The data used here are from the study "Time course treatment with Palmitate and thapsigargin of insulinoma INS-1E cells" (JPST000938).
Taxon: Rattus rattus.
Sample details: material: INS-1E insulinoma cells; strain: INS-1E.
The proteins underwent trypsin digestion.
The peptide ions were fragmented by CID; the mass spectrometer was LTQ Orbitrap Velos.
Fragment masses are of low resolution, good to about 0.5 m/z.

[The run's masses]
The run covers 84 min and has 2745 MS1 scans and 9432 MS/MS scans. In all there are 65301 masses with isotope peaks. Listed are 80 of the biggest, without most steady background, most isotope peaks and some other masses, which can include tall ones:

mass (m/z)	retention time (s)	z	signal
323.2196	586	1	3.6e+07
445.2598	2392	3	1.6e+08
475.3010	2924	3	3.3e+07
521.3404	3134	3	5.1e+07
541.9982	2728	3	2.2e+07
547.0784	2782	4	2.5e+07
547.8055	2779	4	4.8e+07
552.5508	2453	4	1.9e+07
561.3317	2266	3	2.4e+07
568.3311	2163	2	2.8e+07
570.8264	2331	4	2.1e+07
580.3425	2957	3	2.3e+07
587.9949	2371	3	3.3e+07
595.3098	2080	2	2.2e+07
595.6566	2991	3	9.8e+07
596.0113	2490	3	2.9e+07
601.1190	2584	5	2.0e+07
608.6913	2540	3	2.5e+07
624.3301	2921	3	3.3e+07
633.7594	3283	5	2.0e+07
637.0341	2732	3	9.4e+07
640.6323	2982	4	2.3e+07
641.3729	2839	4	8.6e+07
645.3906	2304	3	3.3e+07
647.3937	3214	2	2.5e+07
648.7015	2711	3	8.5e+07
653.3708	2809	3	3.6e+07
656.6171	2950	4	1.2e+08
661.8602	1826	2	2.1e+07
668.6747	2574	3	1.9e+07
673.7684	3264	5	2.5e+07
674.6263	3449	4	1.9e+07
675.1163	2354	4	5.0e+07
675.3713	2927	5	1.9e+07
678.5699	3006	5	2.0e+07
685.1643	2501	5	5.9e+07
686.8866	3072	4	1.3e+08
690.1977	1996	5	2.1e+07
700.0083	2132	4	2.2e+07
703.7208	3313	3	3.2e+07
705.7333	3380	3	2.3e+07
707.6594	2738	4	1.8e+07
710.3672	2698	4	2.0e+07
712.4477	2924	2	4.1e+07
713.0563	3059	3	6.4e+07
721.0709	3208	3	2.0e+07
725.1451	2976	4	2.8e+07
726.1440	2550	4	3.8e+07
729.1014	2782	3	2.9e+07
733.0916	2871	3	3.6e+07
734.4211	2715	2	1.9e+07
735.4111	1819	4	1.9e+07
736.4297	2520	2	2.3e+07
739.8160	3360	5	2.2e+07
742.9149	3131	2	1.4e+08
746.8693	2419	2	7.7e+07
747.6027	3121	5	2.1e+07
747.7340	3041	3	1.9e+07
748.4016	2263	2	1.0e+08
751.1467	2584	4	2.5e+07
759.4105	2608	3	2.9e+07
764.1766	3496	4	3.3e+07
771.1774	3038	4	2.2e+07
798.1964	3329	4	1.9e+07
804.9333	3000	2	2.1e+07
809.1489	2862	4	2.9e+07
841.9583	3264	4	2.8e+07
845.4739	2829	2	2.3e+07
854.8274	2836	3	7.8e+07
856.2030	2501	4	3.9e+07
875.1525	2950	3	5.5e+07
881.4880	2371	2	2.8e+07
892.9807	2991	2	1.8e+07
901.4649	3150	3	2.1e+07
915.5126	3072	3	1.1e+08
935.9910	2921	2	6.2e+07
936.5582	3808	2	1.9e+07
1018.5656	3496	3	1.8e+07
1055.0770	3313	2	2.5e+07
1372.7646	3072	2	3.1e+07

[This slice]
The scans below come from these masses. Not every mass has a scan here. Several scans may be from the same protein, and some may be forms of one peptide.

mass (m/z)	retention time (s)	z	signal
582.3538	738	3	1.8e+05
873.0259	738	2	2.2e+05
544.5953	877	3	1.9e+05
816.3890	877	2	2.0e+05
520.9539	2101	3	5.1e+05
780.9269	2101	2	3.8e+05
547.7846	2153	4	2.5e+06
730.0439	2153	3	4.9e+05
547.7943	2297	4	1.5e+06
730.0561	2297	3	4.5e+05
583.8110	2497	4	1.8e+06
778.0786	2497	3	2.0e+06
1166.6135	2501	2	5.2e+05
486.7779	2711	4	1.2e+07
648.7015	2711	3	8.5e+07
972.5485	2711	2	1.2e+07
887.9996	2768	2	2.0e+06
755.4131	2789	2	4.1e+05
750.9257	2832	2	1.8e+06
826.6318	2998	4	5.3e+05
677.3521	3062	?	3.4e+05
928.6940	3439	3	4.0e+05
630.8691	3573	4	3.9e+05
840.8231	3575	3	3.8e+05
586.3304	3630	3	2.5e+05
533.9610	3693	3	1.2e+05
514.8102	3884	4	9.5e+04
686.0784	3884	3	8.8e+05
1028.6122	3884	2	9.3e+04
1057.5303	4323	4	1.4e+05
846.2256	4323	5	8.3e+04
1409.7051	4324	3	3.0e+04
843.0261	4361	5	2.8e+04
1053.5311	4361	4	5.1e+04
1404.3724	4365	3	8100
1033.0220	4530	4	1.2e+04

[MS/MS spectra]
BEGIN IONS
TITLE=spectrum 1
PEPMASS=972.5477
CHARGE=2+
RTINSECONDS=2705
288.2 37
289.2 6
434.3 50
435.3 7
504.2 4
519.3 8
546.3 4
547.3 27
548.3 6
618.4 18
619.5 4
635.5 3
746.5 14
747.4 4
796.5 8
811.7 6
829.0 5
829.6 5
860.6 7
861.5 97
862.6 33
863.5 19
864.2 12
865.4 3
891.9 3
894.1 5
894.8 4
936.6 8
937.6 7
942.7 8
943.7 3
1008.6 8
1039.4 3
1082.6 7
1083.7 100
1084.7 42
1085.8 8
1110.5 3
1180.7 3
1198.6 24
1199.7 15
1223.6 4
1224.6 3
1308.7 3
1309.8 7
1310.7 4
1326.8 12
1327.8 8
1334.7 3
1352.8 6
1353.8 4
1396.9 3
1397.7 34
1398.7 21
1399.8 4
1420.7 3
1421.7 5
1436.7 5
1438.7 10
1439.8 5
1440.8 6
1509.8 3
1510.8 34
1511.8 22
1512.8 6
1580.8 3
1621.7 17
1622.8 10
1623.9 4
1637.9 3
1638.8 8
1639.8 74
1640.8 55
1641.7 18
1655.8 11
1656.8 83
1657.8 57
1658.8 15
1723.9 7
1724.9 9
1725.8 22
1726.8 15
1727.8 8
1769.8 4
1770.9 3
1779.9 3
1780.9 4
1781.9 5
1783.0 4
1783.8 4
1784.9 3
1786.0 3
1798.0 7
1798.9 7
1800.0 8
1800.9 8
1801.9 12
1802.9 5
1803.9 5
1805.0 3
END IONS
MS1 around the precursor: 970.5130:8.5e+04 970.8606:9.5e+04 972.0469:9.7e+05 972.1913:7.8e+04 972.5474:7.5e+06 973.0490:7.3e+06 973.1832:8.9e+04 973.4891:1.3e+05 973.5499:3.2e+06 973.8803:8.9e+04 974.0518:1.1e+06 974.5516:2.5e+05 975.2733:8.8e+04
Identified fragments: y6 = 1083.7; b5 = 861.5; b9 = 1656.8; b9 iso1 = 1657.8; b1 = 434.3; y6 iso1 = 1084.7; y2 = 288.2; y10 = 1510.8; y9 = 1397.7; b5 iso1 = 862.6; b2 = 547.3; y7 = 1198.6; y10 iso1 = 1511.8; y9 iso1 = 1398.7; b3 = 618.4; y7 iso1 = 1199.7; b4 = 746.5; y8 = 1326.8; a2 = 519.3; y5 = 936.6; y8 iso1 = 1327.8; b6 = 1008.6; b9-H2O = 1638.8; y8-NH3 = 1309.8; b1 iso1 = 435.3; b7 = 1440.8; b2 iso1 = 548.3; b3 iso1 = 619.5; b4 iso1 = 747.4; y8-NH3 iso1 = 1310.7; y4 = 504.2; y7-H2O = 1180.7; y8-H2O = 1308.7
First choice: (itraq8)-EIAQDFK(itraq8)TDLR
Conf.: near certain

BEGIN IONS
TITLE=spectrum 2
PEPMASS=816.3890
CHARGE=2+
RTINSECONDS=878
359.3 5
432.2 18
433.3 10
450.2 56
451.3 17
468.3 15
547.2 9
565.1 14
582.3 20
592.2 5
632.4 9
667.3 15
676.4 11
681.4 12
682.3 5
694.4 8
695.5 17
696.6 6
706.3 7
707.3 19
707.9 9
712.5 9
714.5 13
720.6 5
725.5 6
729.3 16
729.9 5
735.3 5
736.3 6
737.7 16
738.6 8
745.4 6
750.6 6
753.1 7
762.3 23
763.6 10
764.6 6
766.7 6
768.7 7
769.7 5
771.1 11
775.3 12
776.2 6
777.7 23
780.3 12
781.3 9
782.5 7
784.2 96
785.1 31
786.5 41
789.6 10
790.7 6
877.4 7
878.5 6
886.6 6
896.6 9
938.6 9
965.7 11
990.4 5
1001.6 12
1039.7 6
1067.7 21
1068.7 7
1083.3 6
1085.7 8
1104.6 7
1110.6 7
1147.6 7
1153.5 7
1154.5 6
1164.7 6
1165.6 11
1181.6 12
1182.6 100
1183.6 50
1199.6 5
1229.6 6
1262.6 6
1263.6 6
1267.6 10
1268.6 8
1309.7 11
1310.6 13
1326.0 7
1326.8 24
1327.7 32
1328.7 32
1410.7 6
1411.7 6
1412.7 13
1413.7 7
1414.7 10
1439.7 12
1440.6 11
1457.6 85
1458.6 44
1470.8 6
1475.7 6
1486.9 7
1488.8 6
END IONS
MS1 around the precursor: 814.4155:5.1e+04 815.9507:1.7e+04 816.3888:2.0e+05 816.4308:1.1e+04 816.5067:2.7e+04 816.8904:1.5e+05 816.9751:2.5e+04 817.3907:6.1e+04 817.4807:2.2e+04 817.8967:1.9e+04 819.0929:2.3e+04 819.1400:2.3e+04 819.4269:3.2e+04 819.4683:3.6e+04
Identified fragments: b7 = 1182.6; b9 = 1457.6; y3 = 450.2; b7 iso1 = 1183.6; b9 iso1 = 1458.6; b6 = 1067.7; b2 = 582.3; y3-H2O = 432.2; y3 iso1 = 451.3; b3 = 695.5; b1 = 468.3; y4 = 565.1; b9-H2O = 1439.7; b7-NH3 = 1165.6; b5 = 938.6; y4-H2O = 547.2; y9-NH3 = 1147.6; b6 iso1 = 1068.7; b3 iso1 = 696.6; a6 = 1039.7
First choice: (itraq8)-YNISREDC(cam)DR
Conf.: near certain

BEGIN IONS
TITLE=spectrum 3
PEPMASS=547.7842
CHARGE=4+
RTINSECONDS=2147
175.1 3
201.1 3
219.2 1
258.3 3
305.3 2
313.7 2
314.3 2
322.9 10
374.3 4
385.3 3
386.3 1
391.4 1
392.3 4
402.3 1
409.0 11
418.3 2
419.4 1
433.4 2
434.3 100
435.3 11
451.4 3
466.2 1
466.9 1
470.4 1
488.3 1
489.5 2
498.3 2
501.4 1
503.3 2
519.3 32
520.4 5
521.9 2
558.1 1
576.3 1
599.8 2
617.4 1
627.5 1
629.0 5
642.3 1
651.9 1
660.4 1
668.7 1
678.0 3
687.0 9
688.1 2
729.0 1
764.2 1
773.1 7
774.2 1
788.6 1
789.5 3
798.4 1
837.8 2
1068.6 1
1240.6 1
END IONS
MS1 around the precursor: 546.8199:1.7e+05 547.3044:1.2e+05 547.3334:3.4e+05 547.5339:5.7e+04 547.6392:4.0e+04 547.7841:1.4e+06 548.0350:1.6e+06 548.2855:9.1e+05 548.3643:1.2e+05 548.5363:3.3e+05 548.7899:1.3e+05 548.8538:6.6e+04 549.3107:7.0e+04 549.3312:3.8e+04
Identified fragments: y7^2+ = 409.0; y5^2+ = 322.9; b10^2+ = 687.0; b12^2+ = 773.1; b1 = 392.3; y3-NH3 = 385.3; y1 = 175.1; b10-H2O^2+ = 678.0; y4^2+ = 258.3; y4-NH3 = 498.3; y3-NH3 iso1 = 386.3
First choice: (itraq8)-SPSPGRLEEDGDELARR
Conf.: near certain

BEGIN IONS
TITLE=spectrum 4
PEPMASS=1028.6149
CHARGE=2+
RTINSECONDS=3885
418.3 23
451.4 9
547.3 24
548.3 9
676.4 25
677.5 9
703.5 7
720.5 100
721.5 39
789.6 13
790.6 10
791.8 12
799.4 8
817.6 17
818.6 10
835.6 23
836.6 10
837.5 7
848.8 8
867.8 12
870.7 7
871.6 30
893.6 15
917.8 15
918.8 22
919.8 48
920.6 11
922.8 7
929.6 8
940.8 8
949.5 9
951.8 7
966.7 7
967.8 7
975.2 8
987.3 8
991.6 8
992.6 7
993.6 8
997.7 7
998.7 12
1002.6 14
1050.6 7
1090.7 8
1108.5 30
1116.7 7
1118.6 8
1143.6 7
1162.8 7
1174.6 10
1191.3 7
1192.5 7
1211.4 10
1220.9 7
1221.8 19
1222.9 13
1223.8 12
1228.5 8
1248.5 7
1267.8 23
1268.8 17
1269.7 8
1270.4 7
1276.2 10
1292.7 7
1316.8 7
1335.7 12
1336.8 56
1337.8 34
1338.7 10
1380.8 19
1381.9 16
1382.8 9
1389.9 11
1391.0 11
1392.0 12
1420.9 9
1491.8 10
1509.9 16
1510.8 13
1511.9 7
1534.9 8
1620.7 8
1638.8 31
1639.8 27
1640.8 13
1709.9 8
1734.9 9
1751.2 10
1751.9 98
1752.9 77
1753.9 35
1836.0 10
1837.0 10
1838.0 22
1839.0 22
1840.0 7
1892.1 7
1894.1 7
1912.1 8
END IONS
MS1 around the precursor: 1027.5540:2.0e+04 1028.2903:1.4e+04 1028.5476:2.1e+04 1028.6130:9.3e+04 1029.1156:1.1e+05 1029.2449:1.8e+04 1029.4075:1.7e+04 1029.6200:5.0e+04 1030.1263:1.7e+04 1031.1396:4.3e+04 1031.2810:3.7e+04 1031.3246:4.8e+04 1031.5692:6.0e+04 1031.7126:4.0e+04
Identified fragments: y6 = 720.5; b6 = 1336.8; y6 iso1 = 721.5; b6 iso1 = 1337.8; y11 = 1638.8; y11 iso1 = 1639.8; b3 = 676.4; b2 = 547.3; y8 = 1267.8; b1 = 418.3; y7 = 835.6; b5 = 1221.8; y9 = 1380.8; y8 iso1 = 1268.8; y10 = 1509.9; y9 iso1 = 1381.9; b4 = 789.6; b5 iso1 = 1222.9; y10 iso1 = 1510.8; y7 iso1 = 836.6; b2 iso1 = 548.3; b3 iso1 = 677.5; b9 = 1709.9; y6-NH3 = 703.5
First choice: (itraq8)-IEEIK(itraq8)DFLLTAR
Conf.: near certain

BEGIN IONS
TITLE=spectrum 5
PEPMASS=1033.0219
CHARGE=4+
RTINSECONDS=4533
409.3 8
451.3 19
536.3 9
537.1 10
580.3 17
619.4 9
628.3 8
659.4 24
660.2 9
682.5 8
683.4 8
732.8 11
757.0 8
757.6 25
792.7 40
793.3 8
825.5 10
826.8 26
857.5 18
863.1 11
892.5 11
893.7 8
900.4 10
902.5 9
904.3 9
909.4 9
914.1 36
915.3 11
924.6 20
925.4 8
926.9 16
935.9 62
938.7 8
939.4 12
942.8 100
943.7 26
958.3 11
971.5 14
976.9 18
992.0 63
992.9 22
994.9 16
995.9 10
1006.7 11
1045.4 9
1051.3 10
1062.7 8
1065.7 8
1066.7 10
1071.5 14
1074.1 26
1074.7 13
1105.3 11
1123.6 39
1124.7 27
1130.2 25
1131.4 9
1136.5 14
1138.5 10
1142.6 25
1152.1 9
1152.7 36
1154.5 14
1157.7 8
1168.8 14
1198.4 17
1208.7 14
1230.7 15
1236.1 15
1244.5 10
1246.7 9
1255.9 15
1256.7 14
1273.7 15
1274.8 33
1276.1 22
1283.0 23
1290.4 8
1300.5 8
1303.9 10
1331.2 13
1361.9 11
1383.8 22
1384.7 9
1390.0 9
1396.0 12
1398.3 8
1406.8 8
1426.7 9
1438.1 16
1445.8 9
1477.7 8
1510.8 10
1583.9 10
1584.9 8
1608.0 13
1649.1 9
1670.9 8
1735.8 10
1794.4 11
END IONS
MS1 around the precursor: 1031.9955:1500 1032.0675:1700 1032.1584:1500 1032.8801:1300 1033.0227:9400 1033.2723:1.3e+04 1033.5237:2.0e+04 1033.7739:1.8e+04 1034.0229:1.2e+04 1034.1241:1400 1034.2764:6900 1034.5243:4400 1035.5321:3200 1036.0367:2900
Identified fragments: y14^2+ = 942.8; y15^2+ = 992.0; b12^2+ = 792.7; b18^2+ = 1123.6; y13^2+ = 914.1; b17^2+ = 1074.1; b8 = 1142.6; y17^2+ = 1130.2; y3 = 659.4; b10 = 1383.8; b6 = 924.6; y1 = 451.3; y12^2+ = 857.5; b2 = 580.3; b20^2+ = 1208.7; b7 = 1071.5; b5 = 825.5; b29^2+ = 1735.8; b12 = 1583.9; b24-H2O^2+ = 1445.8; b19^2+ = 1152.1; b10 iso1 = 1384.7; y3 iso1 = 660.2; b12 iso1 = 1584.9; b6 iso1 = 925.4; b9^2+ = 628.3; b13 = 1670.9
First choice: (itraq8)-FQSSAVM(ox)ALQEASEAYLVGLFEDTNLC(triox)AIHAK(itraq8)
Conf.: likely

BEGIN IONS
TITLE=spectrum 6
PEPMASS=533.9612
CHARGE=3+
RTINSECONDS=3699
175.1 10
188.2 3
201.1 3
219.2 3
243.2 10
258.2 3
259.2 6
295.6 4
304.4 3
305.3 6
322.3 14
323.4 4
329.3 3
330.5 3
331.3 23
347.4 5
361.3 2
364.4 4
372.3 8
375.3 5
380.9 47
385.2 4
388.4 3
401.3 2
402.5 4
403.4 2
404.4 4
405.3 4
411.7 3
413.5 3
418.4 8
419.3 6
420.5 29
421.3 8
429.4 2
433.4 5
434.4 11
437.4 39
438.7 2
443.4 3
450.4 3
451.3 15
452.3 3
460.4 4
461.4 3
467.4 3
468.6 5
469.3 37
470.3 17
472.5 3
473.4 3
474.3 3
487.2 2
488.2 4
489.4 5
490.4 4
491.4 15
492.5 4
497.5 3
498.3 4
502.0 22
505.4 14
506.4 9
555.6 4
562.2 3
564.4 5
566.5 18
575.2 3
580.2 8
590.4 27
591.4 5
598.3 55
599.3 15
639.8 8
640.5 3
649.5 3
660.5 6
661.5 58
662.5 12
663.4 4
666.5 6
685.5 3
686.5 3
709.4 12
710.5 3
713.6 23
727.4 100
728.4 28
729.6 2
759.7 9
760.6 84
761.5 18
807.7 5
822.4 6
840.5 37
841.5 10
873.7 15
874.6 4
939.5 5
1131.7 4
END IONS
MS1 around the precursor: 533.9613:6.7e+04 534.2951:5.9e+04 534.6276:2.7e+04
Identified fragments: y5 = 727.4; b5 = 760.6; b4 = 661.5; y4 = 598.3; b5^2+ = 380.9; b6^2+ = 437.4; y3 = 469.3; y6 = 840.5; y5 iso1 = 728.4; b3 = 590.4; b4^2+ = 331.3; b10^2+ = 713.6; b7^2+ = 502.0; b5 iso1 = 761.5; b8^2+ = 566.5; y3-H2O = 451.3; y4 iso1 = 599.3; b2 = 491.4; b6 = 873.7; y2 = 322.3; y5-H2O = 709.4; b4 iso1 = 662.5; y6 iso1 = 841.5; y1 = 175.1; b3 iso1 = 591.4; y7 = 939.5; b2 iso1 = 492.5; b6 iso1 = 874.6; b8 = 1131.7; y5-H2O iso1 = 710.5; b2-H2O = 473.4
First choice: (itraq8)-SVVAVLEEFM(ox)R
Conf.: near certain

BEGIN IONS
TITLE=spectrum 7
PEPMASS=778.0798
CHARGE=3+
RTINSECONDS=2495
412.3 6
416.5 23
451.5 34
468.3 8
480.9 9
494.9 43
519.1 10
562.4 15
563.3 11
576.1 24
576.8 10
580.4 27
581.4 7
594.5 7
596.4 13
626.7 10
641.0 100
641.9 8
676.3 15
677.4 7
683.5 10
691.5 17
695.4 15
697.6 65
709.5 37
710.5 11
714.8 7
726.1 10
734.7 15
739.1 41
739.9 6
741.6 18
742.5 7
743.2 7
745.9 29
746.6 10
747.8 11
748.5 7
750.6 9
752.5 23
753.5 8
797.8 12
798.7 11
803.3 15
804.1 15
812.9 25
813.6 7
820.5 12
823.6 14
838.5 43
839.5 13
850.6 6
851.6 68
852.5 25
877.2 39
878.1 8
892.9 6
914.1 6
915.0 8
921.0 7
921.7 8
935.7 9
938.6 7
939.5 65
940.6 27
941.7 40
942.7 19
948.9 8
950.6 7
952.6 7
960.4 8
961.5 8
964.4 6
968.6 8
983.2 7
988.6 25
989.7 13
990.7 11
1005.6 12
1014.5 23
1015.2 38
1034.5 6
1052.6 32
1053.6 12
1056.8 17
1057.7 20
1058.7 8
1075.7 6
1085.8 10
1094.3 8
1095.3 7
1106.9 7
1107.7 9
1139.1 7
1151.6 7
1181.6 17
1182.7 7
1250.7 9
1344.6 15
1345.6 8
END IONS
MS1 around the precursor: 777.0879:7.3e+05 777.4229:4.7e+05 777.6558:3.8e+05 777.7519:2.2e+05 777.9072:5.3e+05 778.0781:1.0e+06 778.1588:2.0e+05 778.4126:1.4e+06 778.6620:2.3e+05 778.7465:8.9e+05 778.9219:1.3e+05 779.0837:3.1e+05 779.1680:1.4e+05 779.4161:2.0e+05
Identified fragments: b8^2+ = 641.0; b5 = 851.6; y5 = 939.5; b9^2+ = 697.6; b6^2+ or y9^3+ = 494.9; y4 = 838.5; b10-H2O^2+ = 739.1; b13^2+ = 941.7; b12^2+ = 877.2; y3 = 709.5; y1 = 451.5; y6 = 1052.6; y2 = 580.4; y5 iso1 = 940.6; b5 iso1 = 852.5; b6 = 988.6; b4 = 752.5; y9^2+ = 741.6; y7 = 1181.6; y3-H2O = 691.5; y2-H2O = 562.4; y8 = 1344.6; b3 = 695.4; a5 = 823.6; y4 iso1 = 839.5; b6 iso1 = 989.7; b2 = 596.4; y6 iso1 = 1053.6; y4-H2O = 820.5; y3 iso1 = 710.5; y8 iso1 = 1345.6; b1 = 468.3; b4 iso1 = 753.5; y7 iso1 = 1182.7; y2 iso1 = 581.4; b7 = 1151.6
First choice: (itraq8)-YQVGVHYELTEEEK(itraq8)
Conf.: near certain

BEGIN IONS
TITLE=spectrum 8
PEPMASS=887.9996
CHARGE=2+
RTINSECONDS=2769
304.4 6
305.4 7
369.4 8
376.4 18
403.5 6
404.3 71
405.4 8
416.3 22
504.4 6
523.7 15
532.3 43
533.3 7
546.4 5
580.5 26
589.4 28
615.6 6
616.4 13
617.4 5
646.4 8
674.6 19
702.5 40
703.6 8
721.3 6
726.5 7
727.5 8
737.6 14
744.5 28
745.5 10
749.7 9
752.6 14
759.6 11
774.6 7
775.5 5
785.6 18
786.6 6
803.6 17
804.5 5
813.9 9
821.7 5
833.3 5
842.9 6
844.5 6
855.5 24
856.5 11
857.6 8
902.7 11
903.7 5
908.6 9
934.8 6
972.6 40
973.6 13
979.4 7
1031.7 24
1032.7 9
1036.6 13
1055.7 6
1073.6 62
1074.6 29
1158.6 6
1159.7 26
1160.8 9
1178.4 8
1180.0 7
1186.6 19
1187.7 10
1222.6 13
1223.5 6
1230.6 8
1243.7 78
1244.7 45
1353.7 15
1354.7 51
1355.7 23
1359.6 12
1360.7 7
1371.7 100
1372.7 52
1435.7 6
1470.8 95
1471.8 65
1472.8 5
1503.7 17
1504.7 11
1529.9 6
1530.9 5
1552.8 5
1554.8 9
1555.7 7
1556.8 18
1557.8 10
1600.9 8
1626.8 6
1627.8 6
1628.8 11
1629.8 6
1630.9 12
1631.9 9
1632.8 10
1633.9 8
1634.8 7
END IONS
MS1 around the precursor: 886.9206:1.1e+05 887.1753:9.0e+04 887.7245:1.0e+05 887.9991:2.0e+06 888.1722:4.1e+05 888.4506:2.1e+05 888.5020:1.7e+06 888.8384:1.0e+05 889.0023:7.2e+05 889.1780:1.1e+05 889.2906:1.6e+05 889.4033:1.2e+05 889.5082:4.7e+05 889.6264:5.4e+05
Identified fragments: y13 = 1371.7; y12 = 1243.7; b1 = 404.3; y10 = 1073.6; y13 iso1 = 1372.7; y12 iso1 = 1244.7; b2 = 532.3; y9 = 972.6; b4 = 702.5; y10 iso1 = 1074.6; b3 = 589.4; y7 = 744.5; b8 = 1159.7; y8-H2O = 855.5; b7 = 1031.7; y4 = 416.3; y11 = 1186.6; a4 = 674.6; a1 = 376.4; b5-H2O = 785.6; b5 = 803.6; y13-H2O = 1353.7; y6 = 616.4; y9 iso1 = 973.6; b6 = 902.7; y8-H2O iso1 = 856.5; y11 iso1 = 1187.7; y7 iso1 = 745.5; b8 iso1 = 1160.8; b7 iso1 = 1032.7; y7-NH3 = 727.5; b4 iso1 = 703.6; b1 iso1 = 405.4; b9 = 1230.6; b13 = 1600.9; b2 iso1 = 533.3; y7-H2O = 726.5; a2 = 504.4; b12 = 1529.9; y10-H2O = 1055.7; y6 iso1 = 617.4; b12 iso1 = 1530.9; b5 iso1 = 804.5; b6 iso1 = 903.7
First choice: (itraq8)-VQGLTVEQAEAVAR
Conf.: near certain

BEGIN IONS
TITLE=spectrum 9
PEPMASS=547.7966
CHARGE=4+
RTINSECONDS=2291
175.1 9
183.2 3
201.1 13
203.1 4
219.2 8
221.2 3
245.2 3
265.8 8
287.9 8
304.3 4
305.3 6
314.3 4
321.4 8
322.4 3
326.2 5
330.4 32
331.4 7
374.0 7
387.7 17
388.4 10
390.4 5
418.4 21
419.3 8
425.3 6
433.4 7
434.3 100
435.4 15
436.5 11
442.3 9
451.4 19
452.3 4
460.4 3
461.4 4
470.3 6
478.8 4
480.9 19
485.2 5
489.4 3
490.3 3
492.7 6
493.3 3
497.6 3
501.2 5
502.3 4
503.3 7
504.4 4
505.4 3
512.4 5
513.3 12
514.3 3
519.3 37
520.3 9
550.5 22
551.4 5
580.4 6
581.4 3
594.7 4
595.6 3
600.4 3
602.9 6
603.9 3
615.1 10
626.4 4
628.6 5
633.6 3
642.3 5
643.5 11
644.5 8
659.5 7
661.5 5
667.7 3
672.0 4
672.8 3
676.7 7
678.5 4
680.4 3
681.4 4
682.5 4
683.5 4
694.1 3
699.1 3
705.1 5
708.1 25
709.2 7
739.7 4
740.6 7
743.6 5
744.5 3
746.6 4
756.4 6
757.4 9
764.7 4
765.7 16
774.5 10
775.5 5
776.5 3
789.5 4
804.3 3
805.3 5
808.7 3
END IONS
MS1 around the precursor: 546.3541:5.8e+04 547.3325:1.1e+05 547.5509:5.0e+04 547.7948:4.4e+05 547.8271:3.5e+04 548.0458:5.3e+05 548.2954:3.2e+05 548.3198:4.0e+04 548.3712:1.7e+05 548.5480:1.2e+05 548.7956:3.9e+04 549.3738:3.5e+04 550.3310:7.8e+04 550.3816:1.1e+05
Identified fragments: y11-H2O^3+ or y11-NH3^3+ = 434.3; y5^2+ = 330.4; y12^2+ or b10^2+ = 708.1; b7^2+ = 550.5; b1 = 418.4; y8^2+ = 480.9; y6^2+ or b4^2+ = 387.7; b11^2+ = 765.7; y4-NH3 = 513.3; b9^2+ or b3-H2O = 643.5; b8^2+ = 615.1; b4 or y6 = 774.5; y3-NH3 = 442.3; y1 = 175.1; y6-NH3 or b4-NH3 = 757.4; y4^2+ = 265.8; b1 iso1 = 419.3; b3 = 661.5; y4-NH3 iso1 = 514.3
First choice: (itraq8)-LRSIPLDEGEDEAQRR
Conf.: near certain

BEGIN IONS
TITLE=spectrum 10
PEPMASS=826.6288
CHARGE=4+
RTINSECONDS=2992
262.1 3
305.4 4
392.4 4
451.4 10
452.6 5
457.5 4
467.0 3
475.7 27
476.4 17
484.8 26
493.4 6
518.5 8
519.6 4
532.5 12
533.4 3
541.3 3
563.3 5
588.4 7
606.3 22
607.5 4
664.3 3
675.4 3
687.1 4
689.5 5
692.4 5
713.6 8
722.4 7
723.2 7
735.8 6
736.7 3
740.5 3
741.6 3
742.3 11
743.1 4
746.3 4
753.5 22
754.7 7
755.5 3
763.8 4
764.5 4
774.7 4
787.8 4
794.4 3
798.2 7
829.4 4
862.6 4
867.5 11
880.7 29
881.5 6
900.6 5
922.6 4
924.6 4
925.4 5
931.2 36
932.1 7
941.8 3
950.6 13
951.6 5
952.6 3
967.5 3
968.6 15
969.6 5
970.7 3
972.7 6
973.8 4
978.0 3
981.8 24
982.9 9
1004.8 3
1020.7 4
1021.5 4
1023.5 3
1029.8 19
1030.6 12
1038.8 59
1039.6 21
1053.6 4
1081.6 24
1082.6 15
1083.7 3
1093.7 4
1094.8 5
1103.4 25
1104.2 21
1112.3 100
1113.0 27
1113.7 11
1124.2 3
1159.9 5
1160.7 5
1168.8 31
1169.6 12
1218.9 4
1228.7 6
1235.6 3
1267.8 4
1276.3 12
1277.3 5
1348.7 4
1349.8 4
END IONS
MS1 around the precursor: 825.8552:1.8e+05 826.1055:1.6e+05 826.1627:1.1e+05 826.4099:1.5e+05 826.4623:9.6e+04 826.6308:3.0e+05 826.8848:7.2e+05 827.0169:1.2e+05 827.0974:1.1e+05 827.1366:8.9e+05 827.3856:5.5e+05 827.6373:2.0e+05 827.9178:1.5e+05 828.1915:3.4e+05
Identified fragments: y18^2+ = 1112.3; y17^2+ = 1038.8; y15^2+ = 931.2; y19^2+ = 1168.8; y14^2+ = 880.7; b6^2+ = 484.8; y16^2+ = 981.8; b7 = 1081.6; b3 = 606.3; b4 = 753.5; b6 = 968.6; b7 iso1 = 1082.6; b6-H2O = 950.6; y21^2+ = 1276.3; y12^2+ = 742.3; b5 = 867.5; b3-H2O = 588.4; b2 = 493.4; b8 = 1228.7; y5 = 692.4; b6 iso1 = 969.6; y4 = 563.3; y22^2+ = 1349.8; y6 = 829.4; y10-H2O = 1235.6
First choice: (itraq8)-STLM(ox)NTLFNTTFETEEASHHEEC(cam)VR
Conf.: near certain

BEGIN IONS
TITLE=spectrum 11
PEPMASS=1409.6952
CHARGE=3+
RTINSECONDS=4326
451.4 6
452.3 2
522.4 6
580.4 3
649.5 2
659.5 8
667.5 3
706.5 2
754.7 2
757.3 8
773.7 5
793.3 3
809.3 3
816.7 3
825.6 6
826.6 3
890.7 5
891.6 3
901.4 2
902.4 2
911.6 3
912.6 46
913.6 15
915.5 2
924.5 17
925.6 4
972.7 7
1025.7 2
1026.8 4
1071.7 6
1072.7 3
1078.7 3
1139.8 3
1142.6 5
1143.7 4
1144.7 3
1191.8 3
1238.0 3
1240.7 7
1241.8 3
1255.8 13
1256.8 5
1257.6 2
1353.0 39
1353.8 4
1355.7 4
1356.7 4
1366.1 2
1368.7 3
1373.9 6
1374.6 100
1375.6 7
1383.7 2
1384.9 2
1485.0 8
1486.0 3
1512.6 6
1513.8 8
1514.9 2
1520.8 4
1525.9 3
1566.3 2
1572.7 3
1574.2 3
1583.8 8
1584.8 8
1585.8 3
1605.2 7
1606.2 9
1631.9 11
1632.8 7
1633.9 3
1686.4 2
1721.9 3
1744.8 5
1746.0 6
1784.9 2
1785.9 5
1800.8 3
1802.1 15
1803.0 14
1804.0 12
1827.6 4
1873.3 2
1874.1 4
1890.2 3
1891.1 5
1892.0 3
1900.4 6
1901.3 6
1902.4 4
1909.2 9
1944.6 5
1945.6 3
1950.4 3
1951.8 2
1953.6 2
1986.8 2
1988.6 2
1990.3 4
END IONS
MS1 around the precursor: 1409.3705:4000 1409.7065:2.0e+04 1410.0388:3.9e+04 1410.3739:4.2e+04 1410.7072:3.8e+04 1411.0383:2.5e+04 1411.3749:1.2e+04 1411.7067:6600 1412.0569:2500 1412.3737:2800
Identified fragments: b6 = 924.5; b9 = 1255.8; y3 = 659.5; b12 iso1 = 1584.8; b12 = 1583.8; y1 = 451.4; y2 = 522.4; b7 = 1071.7; b9 iso1 = 1256.8; b8 = 1142.6; b6 iso1 = 925.6; b8 iso1 = 1143.7; b7 iso1 = 1072.7; b2 = 580.4; b3 = 667.5; b10 = 1383.7; b29^2+ = 1784.9
First choice: (itraq8)-FQSSAVM(ox)ALQEAC(cam)ESYLVGLFEDTNLC(cam)AIHAK(itraq8)
Conf.: very likely

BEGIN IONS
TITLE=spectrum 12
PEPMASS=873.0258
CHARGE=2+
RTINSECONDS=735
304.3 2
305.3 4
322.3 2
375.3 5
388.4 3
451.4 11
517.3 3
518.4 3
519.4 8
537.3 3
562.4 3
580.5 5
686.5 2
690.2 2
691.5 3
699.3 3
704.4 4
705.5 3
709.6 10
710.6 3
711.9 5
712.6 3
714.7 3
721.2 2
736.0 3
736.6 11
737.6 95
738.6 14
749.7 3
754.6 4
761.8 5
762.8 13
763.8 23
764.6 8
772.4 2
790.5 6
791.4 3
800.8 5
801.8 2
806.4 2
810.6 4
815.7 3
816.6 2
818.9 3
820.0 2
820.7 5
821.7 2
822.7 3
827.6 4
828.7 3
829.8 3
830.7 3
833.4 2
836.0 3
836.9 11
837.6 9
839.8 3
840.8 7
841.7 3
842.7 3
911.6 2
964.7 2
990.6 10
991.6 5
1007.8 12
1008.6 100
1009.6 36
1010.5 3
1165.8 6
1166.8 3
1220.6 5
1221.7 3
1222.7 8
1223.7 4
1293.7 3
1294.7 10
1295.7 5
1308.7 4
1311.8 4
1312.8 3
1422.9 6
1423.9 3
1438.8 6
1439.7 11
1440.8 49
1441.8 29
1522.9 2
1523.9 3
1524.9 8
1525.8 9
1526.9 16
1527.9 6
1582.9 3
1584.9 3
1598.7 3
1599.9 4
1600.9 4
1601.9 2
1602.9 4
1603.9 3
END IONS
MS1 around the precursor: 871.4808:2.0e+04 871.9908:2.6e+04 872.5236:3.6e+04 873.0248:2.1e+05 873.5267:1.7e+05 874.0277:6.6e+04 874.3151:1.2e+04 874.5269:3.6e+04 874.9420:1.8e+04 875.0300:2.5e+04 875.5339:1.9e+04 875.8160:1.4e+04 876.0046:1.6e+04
Identified fragments: y6 = 1008.6; b1 = 737.6; y6 iso1 = 1009.6; b1 iso1 = 738.6; y1 = 451.4; b6 = 1294.7; y6-H2O = 990.6; a1 = 709.6; b5 = 1165.8; y2 = 580.5; b6 iso1 = 1295.7; y4 = 810.6; b5 iso1 = 1166.8; y3-H2O = 691.5; y5 = 911.6
First choice: (itraq8)-K(itraq8)PTTEEK(itraq8)
Conf.: very likely

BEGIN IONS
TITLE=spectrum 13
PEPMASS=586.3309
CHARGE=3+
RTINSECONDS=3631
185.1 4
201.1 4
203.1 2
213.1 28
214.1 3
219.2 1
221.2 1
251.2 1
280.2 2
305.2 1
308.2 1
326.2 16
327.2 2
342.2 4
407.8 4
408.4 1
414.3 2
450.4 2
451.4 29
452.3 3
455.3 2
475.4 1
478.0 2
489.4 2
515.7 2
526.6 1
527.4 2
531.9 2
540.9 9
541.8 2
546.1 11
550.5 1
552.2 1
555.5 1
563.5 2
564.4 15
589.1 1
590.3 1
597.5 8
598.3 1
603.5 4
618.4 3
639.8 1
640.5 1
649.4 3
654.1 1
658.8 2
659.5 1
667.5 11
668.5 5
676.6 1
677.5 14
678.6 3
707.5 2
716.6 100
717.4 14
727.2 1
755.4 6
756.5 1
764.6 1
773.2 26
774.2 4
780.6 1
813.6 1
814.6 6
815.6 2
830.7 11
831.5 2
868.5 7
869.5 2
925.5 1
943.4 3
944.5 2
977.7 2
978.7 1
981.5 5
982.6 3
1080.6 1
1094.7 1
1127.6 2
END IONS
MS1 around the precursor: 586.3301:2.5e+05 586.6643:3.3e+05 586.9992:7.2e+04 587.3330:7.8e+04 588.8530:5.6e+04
Identified fragments: y1 = 451.4; y2 = 564.4; b7^2+ = 597.5; b4 = 814.6; b4^2+ = 407.8; y5 = 943.4; y1 iso1 = 452.3; y8-H2O^2+ = 649.4; y5 iso1 = 944.5
First choice: (itraq8)-HRESQHNLK(itraq8)
Conf.: likely

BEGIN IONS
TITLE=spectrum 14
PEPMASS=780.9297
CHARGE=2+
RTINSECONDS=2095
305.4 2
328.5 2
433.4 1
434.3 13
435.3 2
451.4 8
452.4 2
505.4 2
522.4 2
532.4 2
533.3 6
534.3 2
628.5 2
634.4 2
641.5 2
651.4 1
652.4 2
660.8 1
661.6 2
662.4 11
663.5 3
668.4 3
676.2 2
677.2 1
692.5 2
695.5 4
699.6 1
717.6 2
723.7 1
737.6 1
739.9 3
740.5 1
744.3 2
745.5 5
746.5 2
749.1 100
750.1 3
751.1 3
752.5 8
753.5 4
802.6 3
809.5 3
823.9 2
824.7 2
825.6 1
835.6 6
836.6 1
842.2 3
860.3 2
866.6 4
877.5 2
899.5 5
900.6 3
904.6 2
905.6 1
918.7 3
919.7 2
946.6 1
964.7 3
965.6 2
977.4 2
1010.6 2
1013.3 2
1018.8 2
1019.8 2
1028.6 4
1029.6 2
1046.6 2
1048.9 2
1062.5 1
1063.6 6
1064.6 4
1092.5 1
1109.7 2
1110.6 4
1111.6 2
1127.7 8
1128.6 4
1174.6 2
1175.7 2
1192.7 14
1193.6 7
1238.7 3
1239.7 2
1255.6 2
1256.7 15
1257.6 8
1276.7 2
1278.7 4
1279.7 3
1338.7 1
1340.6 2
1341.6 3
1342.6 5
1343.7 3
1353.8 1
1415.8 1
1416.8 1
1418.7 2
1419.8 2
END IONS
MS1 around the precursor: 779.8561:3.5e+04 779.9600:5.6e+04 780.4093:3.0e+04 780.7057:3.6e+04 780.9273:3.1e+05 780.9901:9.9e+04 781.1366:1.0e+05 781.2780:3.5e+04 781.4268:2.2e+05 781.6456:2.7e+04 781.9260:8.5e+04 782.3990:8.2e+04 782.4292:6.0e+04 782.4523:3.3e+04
Identified fragments: b1 = 434.3; b3 = 662.4; y4 = 752.5; y1 = 451.4; y7 = 1127.7; b2 = 533.3; y5 = 899.5; y6 = 1028.6; y4 iso1 = 753.5; b7 = 1110.6; y3 = 695.5; b5 = 866.6; y7 iso1 = 1128.6; b4 = 809.5; b3 iso1 = 663.5; y5 iso1 = 900.6; a3 = 634.4; y6-H2O = 1010.6; y1 iso1 = 452.4; b7 iso1 = 1111.6; b1 iso1 = 435.3; b2 iso1 = 534.3; y6 iso1 = 1029.6
First choice: (itraq8)-EVEM(ox)GPFK(itraq8)
Conf.: near certain

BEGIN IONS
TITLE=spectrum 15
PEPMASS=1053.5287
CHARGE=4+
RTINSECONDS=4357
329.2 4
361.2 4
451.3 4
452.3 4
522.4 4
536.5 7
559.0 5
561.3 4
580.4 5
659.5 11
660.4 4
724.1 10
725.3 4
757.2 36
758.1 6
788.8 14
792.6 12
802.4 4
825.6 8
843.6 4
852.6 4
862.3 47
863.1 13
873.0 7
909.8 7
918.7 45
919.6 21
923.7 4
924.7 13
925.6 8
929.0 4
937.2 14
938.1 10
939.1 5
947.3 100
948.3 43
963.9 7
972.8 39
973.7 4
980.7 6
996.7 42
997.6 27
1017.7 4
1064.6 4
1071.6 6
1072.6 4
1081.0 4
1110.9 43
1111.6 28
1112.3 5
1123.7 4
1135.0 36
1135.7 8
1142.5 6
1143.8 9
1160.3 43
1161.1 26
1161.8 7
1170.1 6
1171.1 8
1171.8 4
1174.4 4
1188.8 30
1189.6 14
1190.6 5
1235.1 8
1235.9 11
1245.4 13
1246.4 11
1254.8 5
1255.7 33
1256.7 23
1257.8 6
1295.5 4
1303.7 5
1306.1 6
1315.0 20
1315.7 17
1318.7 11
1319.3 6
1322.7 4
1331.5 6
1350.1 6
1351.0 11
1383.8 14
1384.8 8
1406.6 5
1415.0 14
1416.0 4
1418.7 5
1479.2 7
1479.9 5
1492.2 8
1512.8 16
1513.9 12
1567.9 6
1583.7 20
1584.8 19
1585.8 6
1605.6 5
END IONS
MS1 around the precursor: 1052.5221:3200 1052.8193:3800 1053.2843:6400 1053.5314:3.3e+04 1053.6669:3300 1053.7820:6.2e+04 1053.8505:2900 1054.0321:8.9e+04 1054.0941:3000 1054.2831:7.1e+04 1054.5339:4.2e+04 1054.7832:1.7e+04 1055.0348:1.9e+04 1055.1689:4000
Identified fragments: y14^2+ = 947.3; y12^2+ = 862.3; y13^2+ = 918.7; b18^2+ = 1160.3; b17^2+ = 1110.9; y15^2+ = 996.7; b15^2+ = 972.8; y17^2+ = 1135.0; y17^3+ or b11^2+ = 757.2; b9 = 1255.7; b19^2+ = 1188.8; b9 iso1 = 1256.7; b12 = 1583.7; y20^2+ = 1315.0; b12 iso1 = 1584.8; b11 = 1512.8; y22^2+ = 1415.0; b10 = 1383.8; b20^2+ = 1245.4; b6 = 924.7; b12^2+ = 792.6; b11 iso1 = 1513.9; b21^2+ = 1318.7; y3 = 659.5; y10^2+ = 724.1; b6 iso1 = 925.6; b5 or y5-H2O = 825.6; b10 iso1 = 1384.8; y18^2+ = 1170.1; b7 = 1071.6; b8 = 1142.5; b2 = 580.4; y7^2+ = 559.0; y5 = 843.6; y3 iso1 = 660.4; b7 iso1 = 1072.6; y2 = 522.4; y1 = 451.3
First choice: (itraq8)-FQSSAVM(ox)ALQEAC(cam)EAYLVGLFEDTNLC(cam)AIHAK(itraq8)
Conf.: near certain

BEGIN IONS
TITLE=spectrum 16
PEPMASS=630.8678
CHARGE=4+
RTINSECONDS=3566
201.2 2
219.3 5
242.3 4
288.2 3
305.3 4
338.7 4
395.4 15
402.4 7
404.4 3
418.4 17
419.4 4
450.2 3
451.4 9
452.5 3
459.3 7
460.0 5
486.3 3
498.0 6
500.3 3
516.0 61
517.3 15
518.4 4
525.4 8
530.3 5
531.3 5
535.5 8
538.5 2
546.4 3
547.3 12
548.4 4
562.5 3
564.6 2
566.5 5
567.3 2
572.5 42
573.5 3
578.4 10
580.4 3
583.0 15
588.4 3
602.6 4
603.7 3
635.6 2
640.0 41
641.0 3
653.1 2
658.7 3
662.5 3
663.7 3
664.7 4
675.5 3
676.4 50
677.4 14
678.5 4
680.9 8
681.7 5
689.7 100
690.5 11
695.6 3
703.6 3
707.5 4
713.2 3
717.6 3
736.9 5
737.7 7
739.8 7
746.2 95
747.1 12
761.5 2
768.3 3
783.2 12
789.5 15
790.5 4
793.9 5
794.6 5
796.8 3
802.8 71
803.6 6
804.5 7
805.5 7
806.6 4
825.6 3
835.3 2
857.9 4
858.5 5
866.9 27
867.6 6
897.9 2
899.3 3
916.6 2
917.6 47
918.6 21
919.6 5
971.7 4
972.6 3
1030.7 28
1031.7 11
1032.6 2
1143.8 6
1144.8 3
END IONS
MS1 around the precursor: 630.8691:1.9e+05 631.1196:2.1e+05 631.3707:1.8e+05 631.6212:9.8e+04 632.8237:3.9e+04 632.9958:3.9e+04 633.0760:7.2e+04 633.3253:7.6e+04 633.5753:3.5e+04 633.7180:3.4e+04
Identified fragments: y9^2+ = 689.7; y10^2+ = 746.2; y11^2+ = 802.8; b6^2+ = 516.0; b3 = 676.4; b5 = 917.6; y8^2+ = 640.0; b6 = 1030.7; y12^2+ = 866.9; b5 iso1 = 918.6; b1 = 418.4; b4 = 789.5; y7^2+ = 583.0; b4^2+ = 395.4; b3 iso1 = 677.4; b2 = 547.3; y12^3+ = 578.4; y11^3+ = 535.5; y3 = 402.4; b7 = 1143.8; y4 = 530.3; b2 iso1 = 548.4; b4 iso1 = 790.5; b1 iso1 = 419.4; b7 iso1 = 1144.8; y2 = 288.2
First choice: (itraq8)-IEELQLIVNDK(itraq8)SQNLR
Conf.: near certain

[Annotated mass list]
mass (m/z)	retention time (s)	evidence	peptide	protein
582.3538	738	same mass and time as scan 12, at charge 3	(itraq8)-K(itraq8)PTTEEK(itraq8)	Rpl4
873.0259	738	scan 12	(itraq8)-K(itraq8)PTTEEK(itraq8)	Rpl4
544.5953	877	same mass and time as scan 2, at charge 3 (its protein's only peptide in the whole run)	(itraq8)-YNISREDC(cam)DR	Acaa2 (rests on one peptide)
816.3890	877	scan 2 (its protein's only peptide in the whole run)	(itraq8)-YNISREDC(cam)DR	Acaa2 (rests on one peptide)
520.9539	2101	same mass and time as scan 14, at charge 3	(itraq8)-EVEM(ox)GPFK(itraq8)	Cand1 (or a close relative)
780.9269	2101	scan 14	(itraq8)-EVEM(ox)GPFK(itraq8)	Cand1 (or a close relative)
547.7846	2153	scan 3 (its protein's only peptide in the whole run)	(itraq8)-SPSPGRLEEDGDELARR	Cpox (rests on one peptide)
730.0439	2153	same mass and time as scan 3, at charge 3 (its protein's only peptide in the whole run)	(itraq8)-SPSPGRLEEDGDELARR	Cpox (rests on one peptide)
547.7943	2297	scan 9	(itraq8)-LRSIPLDEGEDEAQRR	Dync1h1
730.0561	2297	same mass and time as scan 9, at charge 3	(itraq8)-LRSIPLDEGEDEAQRR	Dync1h1
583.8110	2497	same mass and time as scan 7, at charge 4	(itraq8)-YQVGVHYELTEEEK(itraq8)	Dync1h1
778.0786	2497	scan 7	(itraq8)-YQVGVHYELTEEEK(itraq8)	Dync1h1
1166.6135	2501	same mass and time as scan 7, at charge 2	(itraq8)-YQVGVHYELTEEEK(itraq8)	Dync1h1
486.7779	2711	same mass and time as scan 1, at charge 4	(itraq8)-EIAQDFK(itraq8)TDLR	Histone H3.1 (Q6LED0) (or a close relative)
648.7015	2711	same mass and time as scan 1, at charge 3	(itraq8)-EIAQDFK(itraq8)TDLR	Histone H3.1 (Q6LED0) (or a close relative)
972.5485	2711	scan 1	(itraq8)-EIAQDFK(itraq8)TDLR	Histone H3.1 (Q6LED0) (or a close relative)
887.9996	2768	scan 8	(itraq8)-VQGLTVEQAEAVAR	Dync1h1
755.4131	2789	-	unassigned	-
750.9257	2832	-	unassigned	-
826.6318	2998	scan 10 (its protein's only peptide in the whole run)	(itraq8)-STLM(ox)NTLFNTTFETEEASHHEEC(cam)VR	Septin8 (rests on one peptide)
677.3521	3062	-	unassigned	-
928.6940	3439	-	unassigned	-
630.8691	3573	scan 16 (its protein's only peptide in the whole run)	(itraq8)-IEELQLIVNDK(itraq8)SQNLR	Psmc5 (rests on one peptide)
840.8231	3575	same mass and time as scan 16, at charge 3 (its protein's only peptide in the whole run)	(itraq8)-IEELQLIVNDK(itraq8)SQNLR	Psmc5 (rests on one peptide)
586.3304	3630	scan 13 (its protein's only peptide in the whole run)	(itraq8)-HRESQHNLK(itraq8) (uncertain)	Gfi1b, if the peptide is right (rests on one peptide)
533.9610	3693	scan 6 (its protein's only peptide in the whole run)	(itraq8)-SVVAVLEEFM(ox)R	C10h17orf75 (rests on one peptide)
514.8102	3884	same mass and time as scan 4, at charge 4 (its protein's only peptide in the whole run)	(itraq8)-IEEIK(itraq8)DFLLTAR	Rpl38 (rests on one peptide)
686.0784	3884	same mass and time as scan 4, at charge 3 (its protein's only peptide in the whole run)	(itraq8)-IEEIK(itraq8)DFLLTAR	Rpl38 (rests on one peptide)
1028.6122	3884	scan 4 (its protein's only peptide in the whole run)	(itraq8)-IEEIK(itraq8)DFLLTAR	Rpl38 (rests on one peptide)
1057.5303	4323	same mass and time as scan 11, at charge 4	(itraq8)-FQSSAVM(ox)ALQEAC(cam)ESYLVGLFEDTNLC(cam)AIHAK(itraq8)	a variant or close relative of Histone H3.1 (Q6LED0)
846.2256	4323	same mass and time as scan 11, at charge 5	(itraq8)-FQSSAVM(ox)ALQEAC(cam)ESYLVGLFEDTNLC(cam)AIHAK(itraq8)	a variant or close relative of Histone H3.1 (Q6LED0)
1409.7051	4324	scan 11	(itraq8)-FQSSAVM(ox)ALQEAC(cam)ESYLVGLFEDTNLC(cam)AIHAK(itraq8)	a variant or close relative of Histone H3.1 (Q6LED0)
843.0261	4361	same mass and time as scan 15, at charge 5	(itraq8)-FQSSAVM(ox)ALQEAC(cam)EAYLVGLFEDTNLC(cam)AIHAK(itraq8)	Histone H3.1 (Q6LED0)
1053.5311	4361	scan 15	(itraq8)-FQSSAVM(ox)ALQEAC(cam)EAYLVGLFEDTNLC(cam)AIHAK(itraq8)	Histone H3.1 (Q6LED0)
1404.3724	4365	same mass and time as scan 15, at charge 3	(itraq8)-FQSSAVM(ox)ALQEAC(cam)EAYLVGLFEDTNLC(cam)AIHAK(itraq8)	Histone H3.1 (Q6LED0)
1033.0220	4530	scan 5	(itraq8)-FQSSAVM(ox)ALQEASEAYLVGLFEDTNLC(triox)AIHAK(itraq8) (uncertain)	a variant or close relative of Histone H3.1 (Q6LED0), if the peptide is right

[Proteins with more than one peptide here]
- Scans 1, 11 and 15: 3 peptides of Histone H3.1 (Q6LED0, Rattus norvegicus) or of its close relatives. Scan 5 may belong here too.
- Scans 7, 8 and 9: 3 peptides of Cytoplasmic dynein 1 heavy chain 1 (Dync1h1, M0R9X8, Rattus norvegicus). These scans cover residues 1002-1015, 2382-2397 and 3924-3937 of its 4646 residues.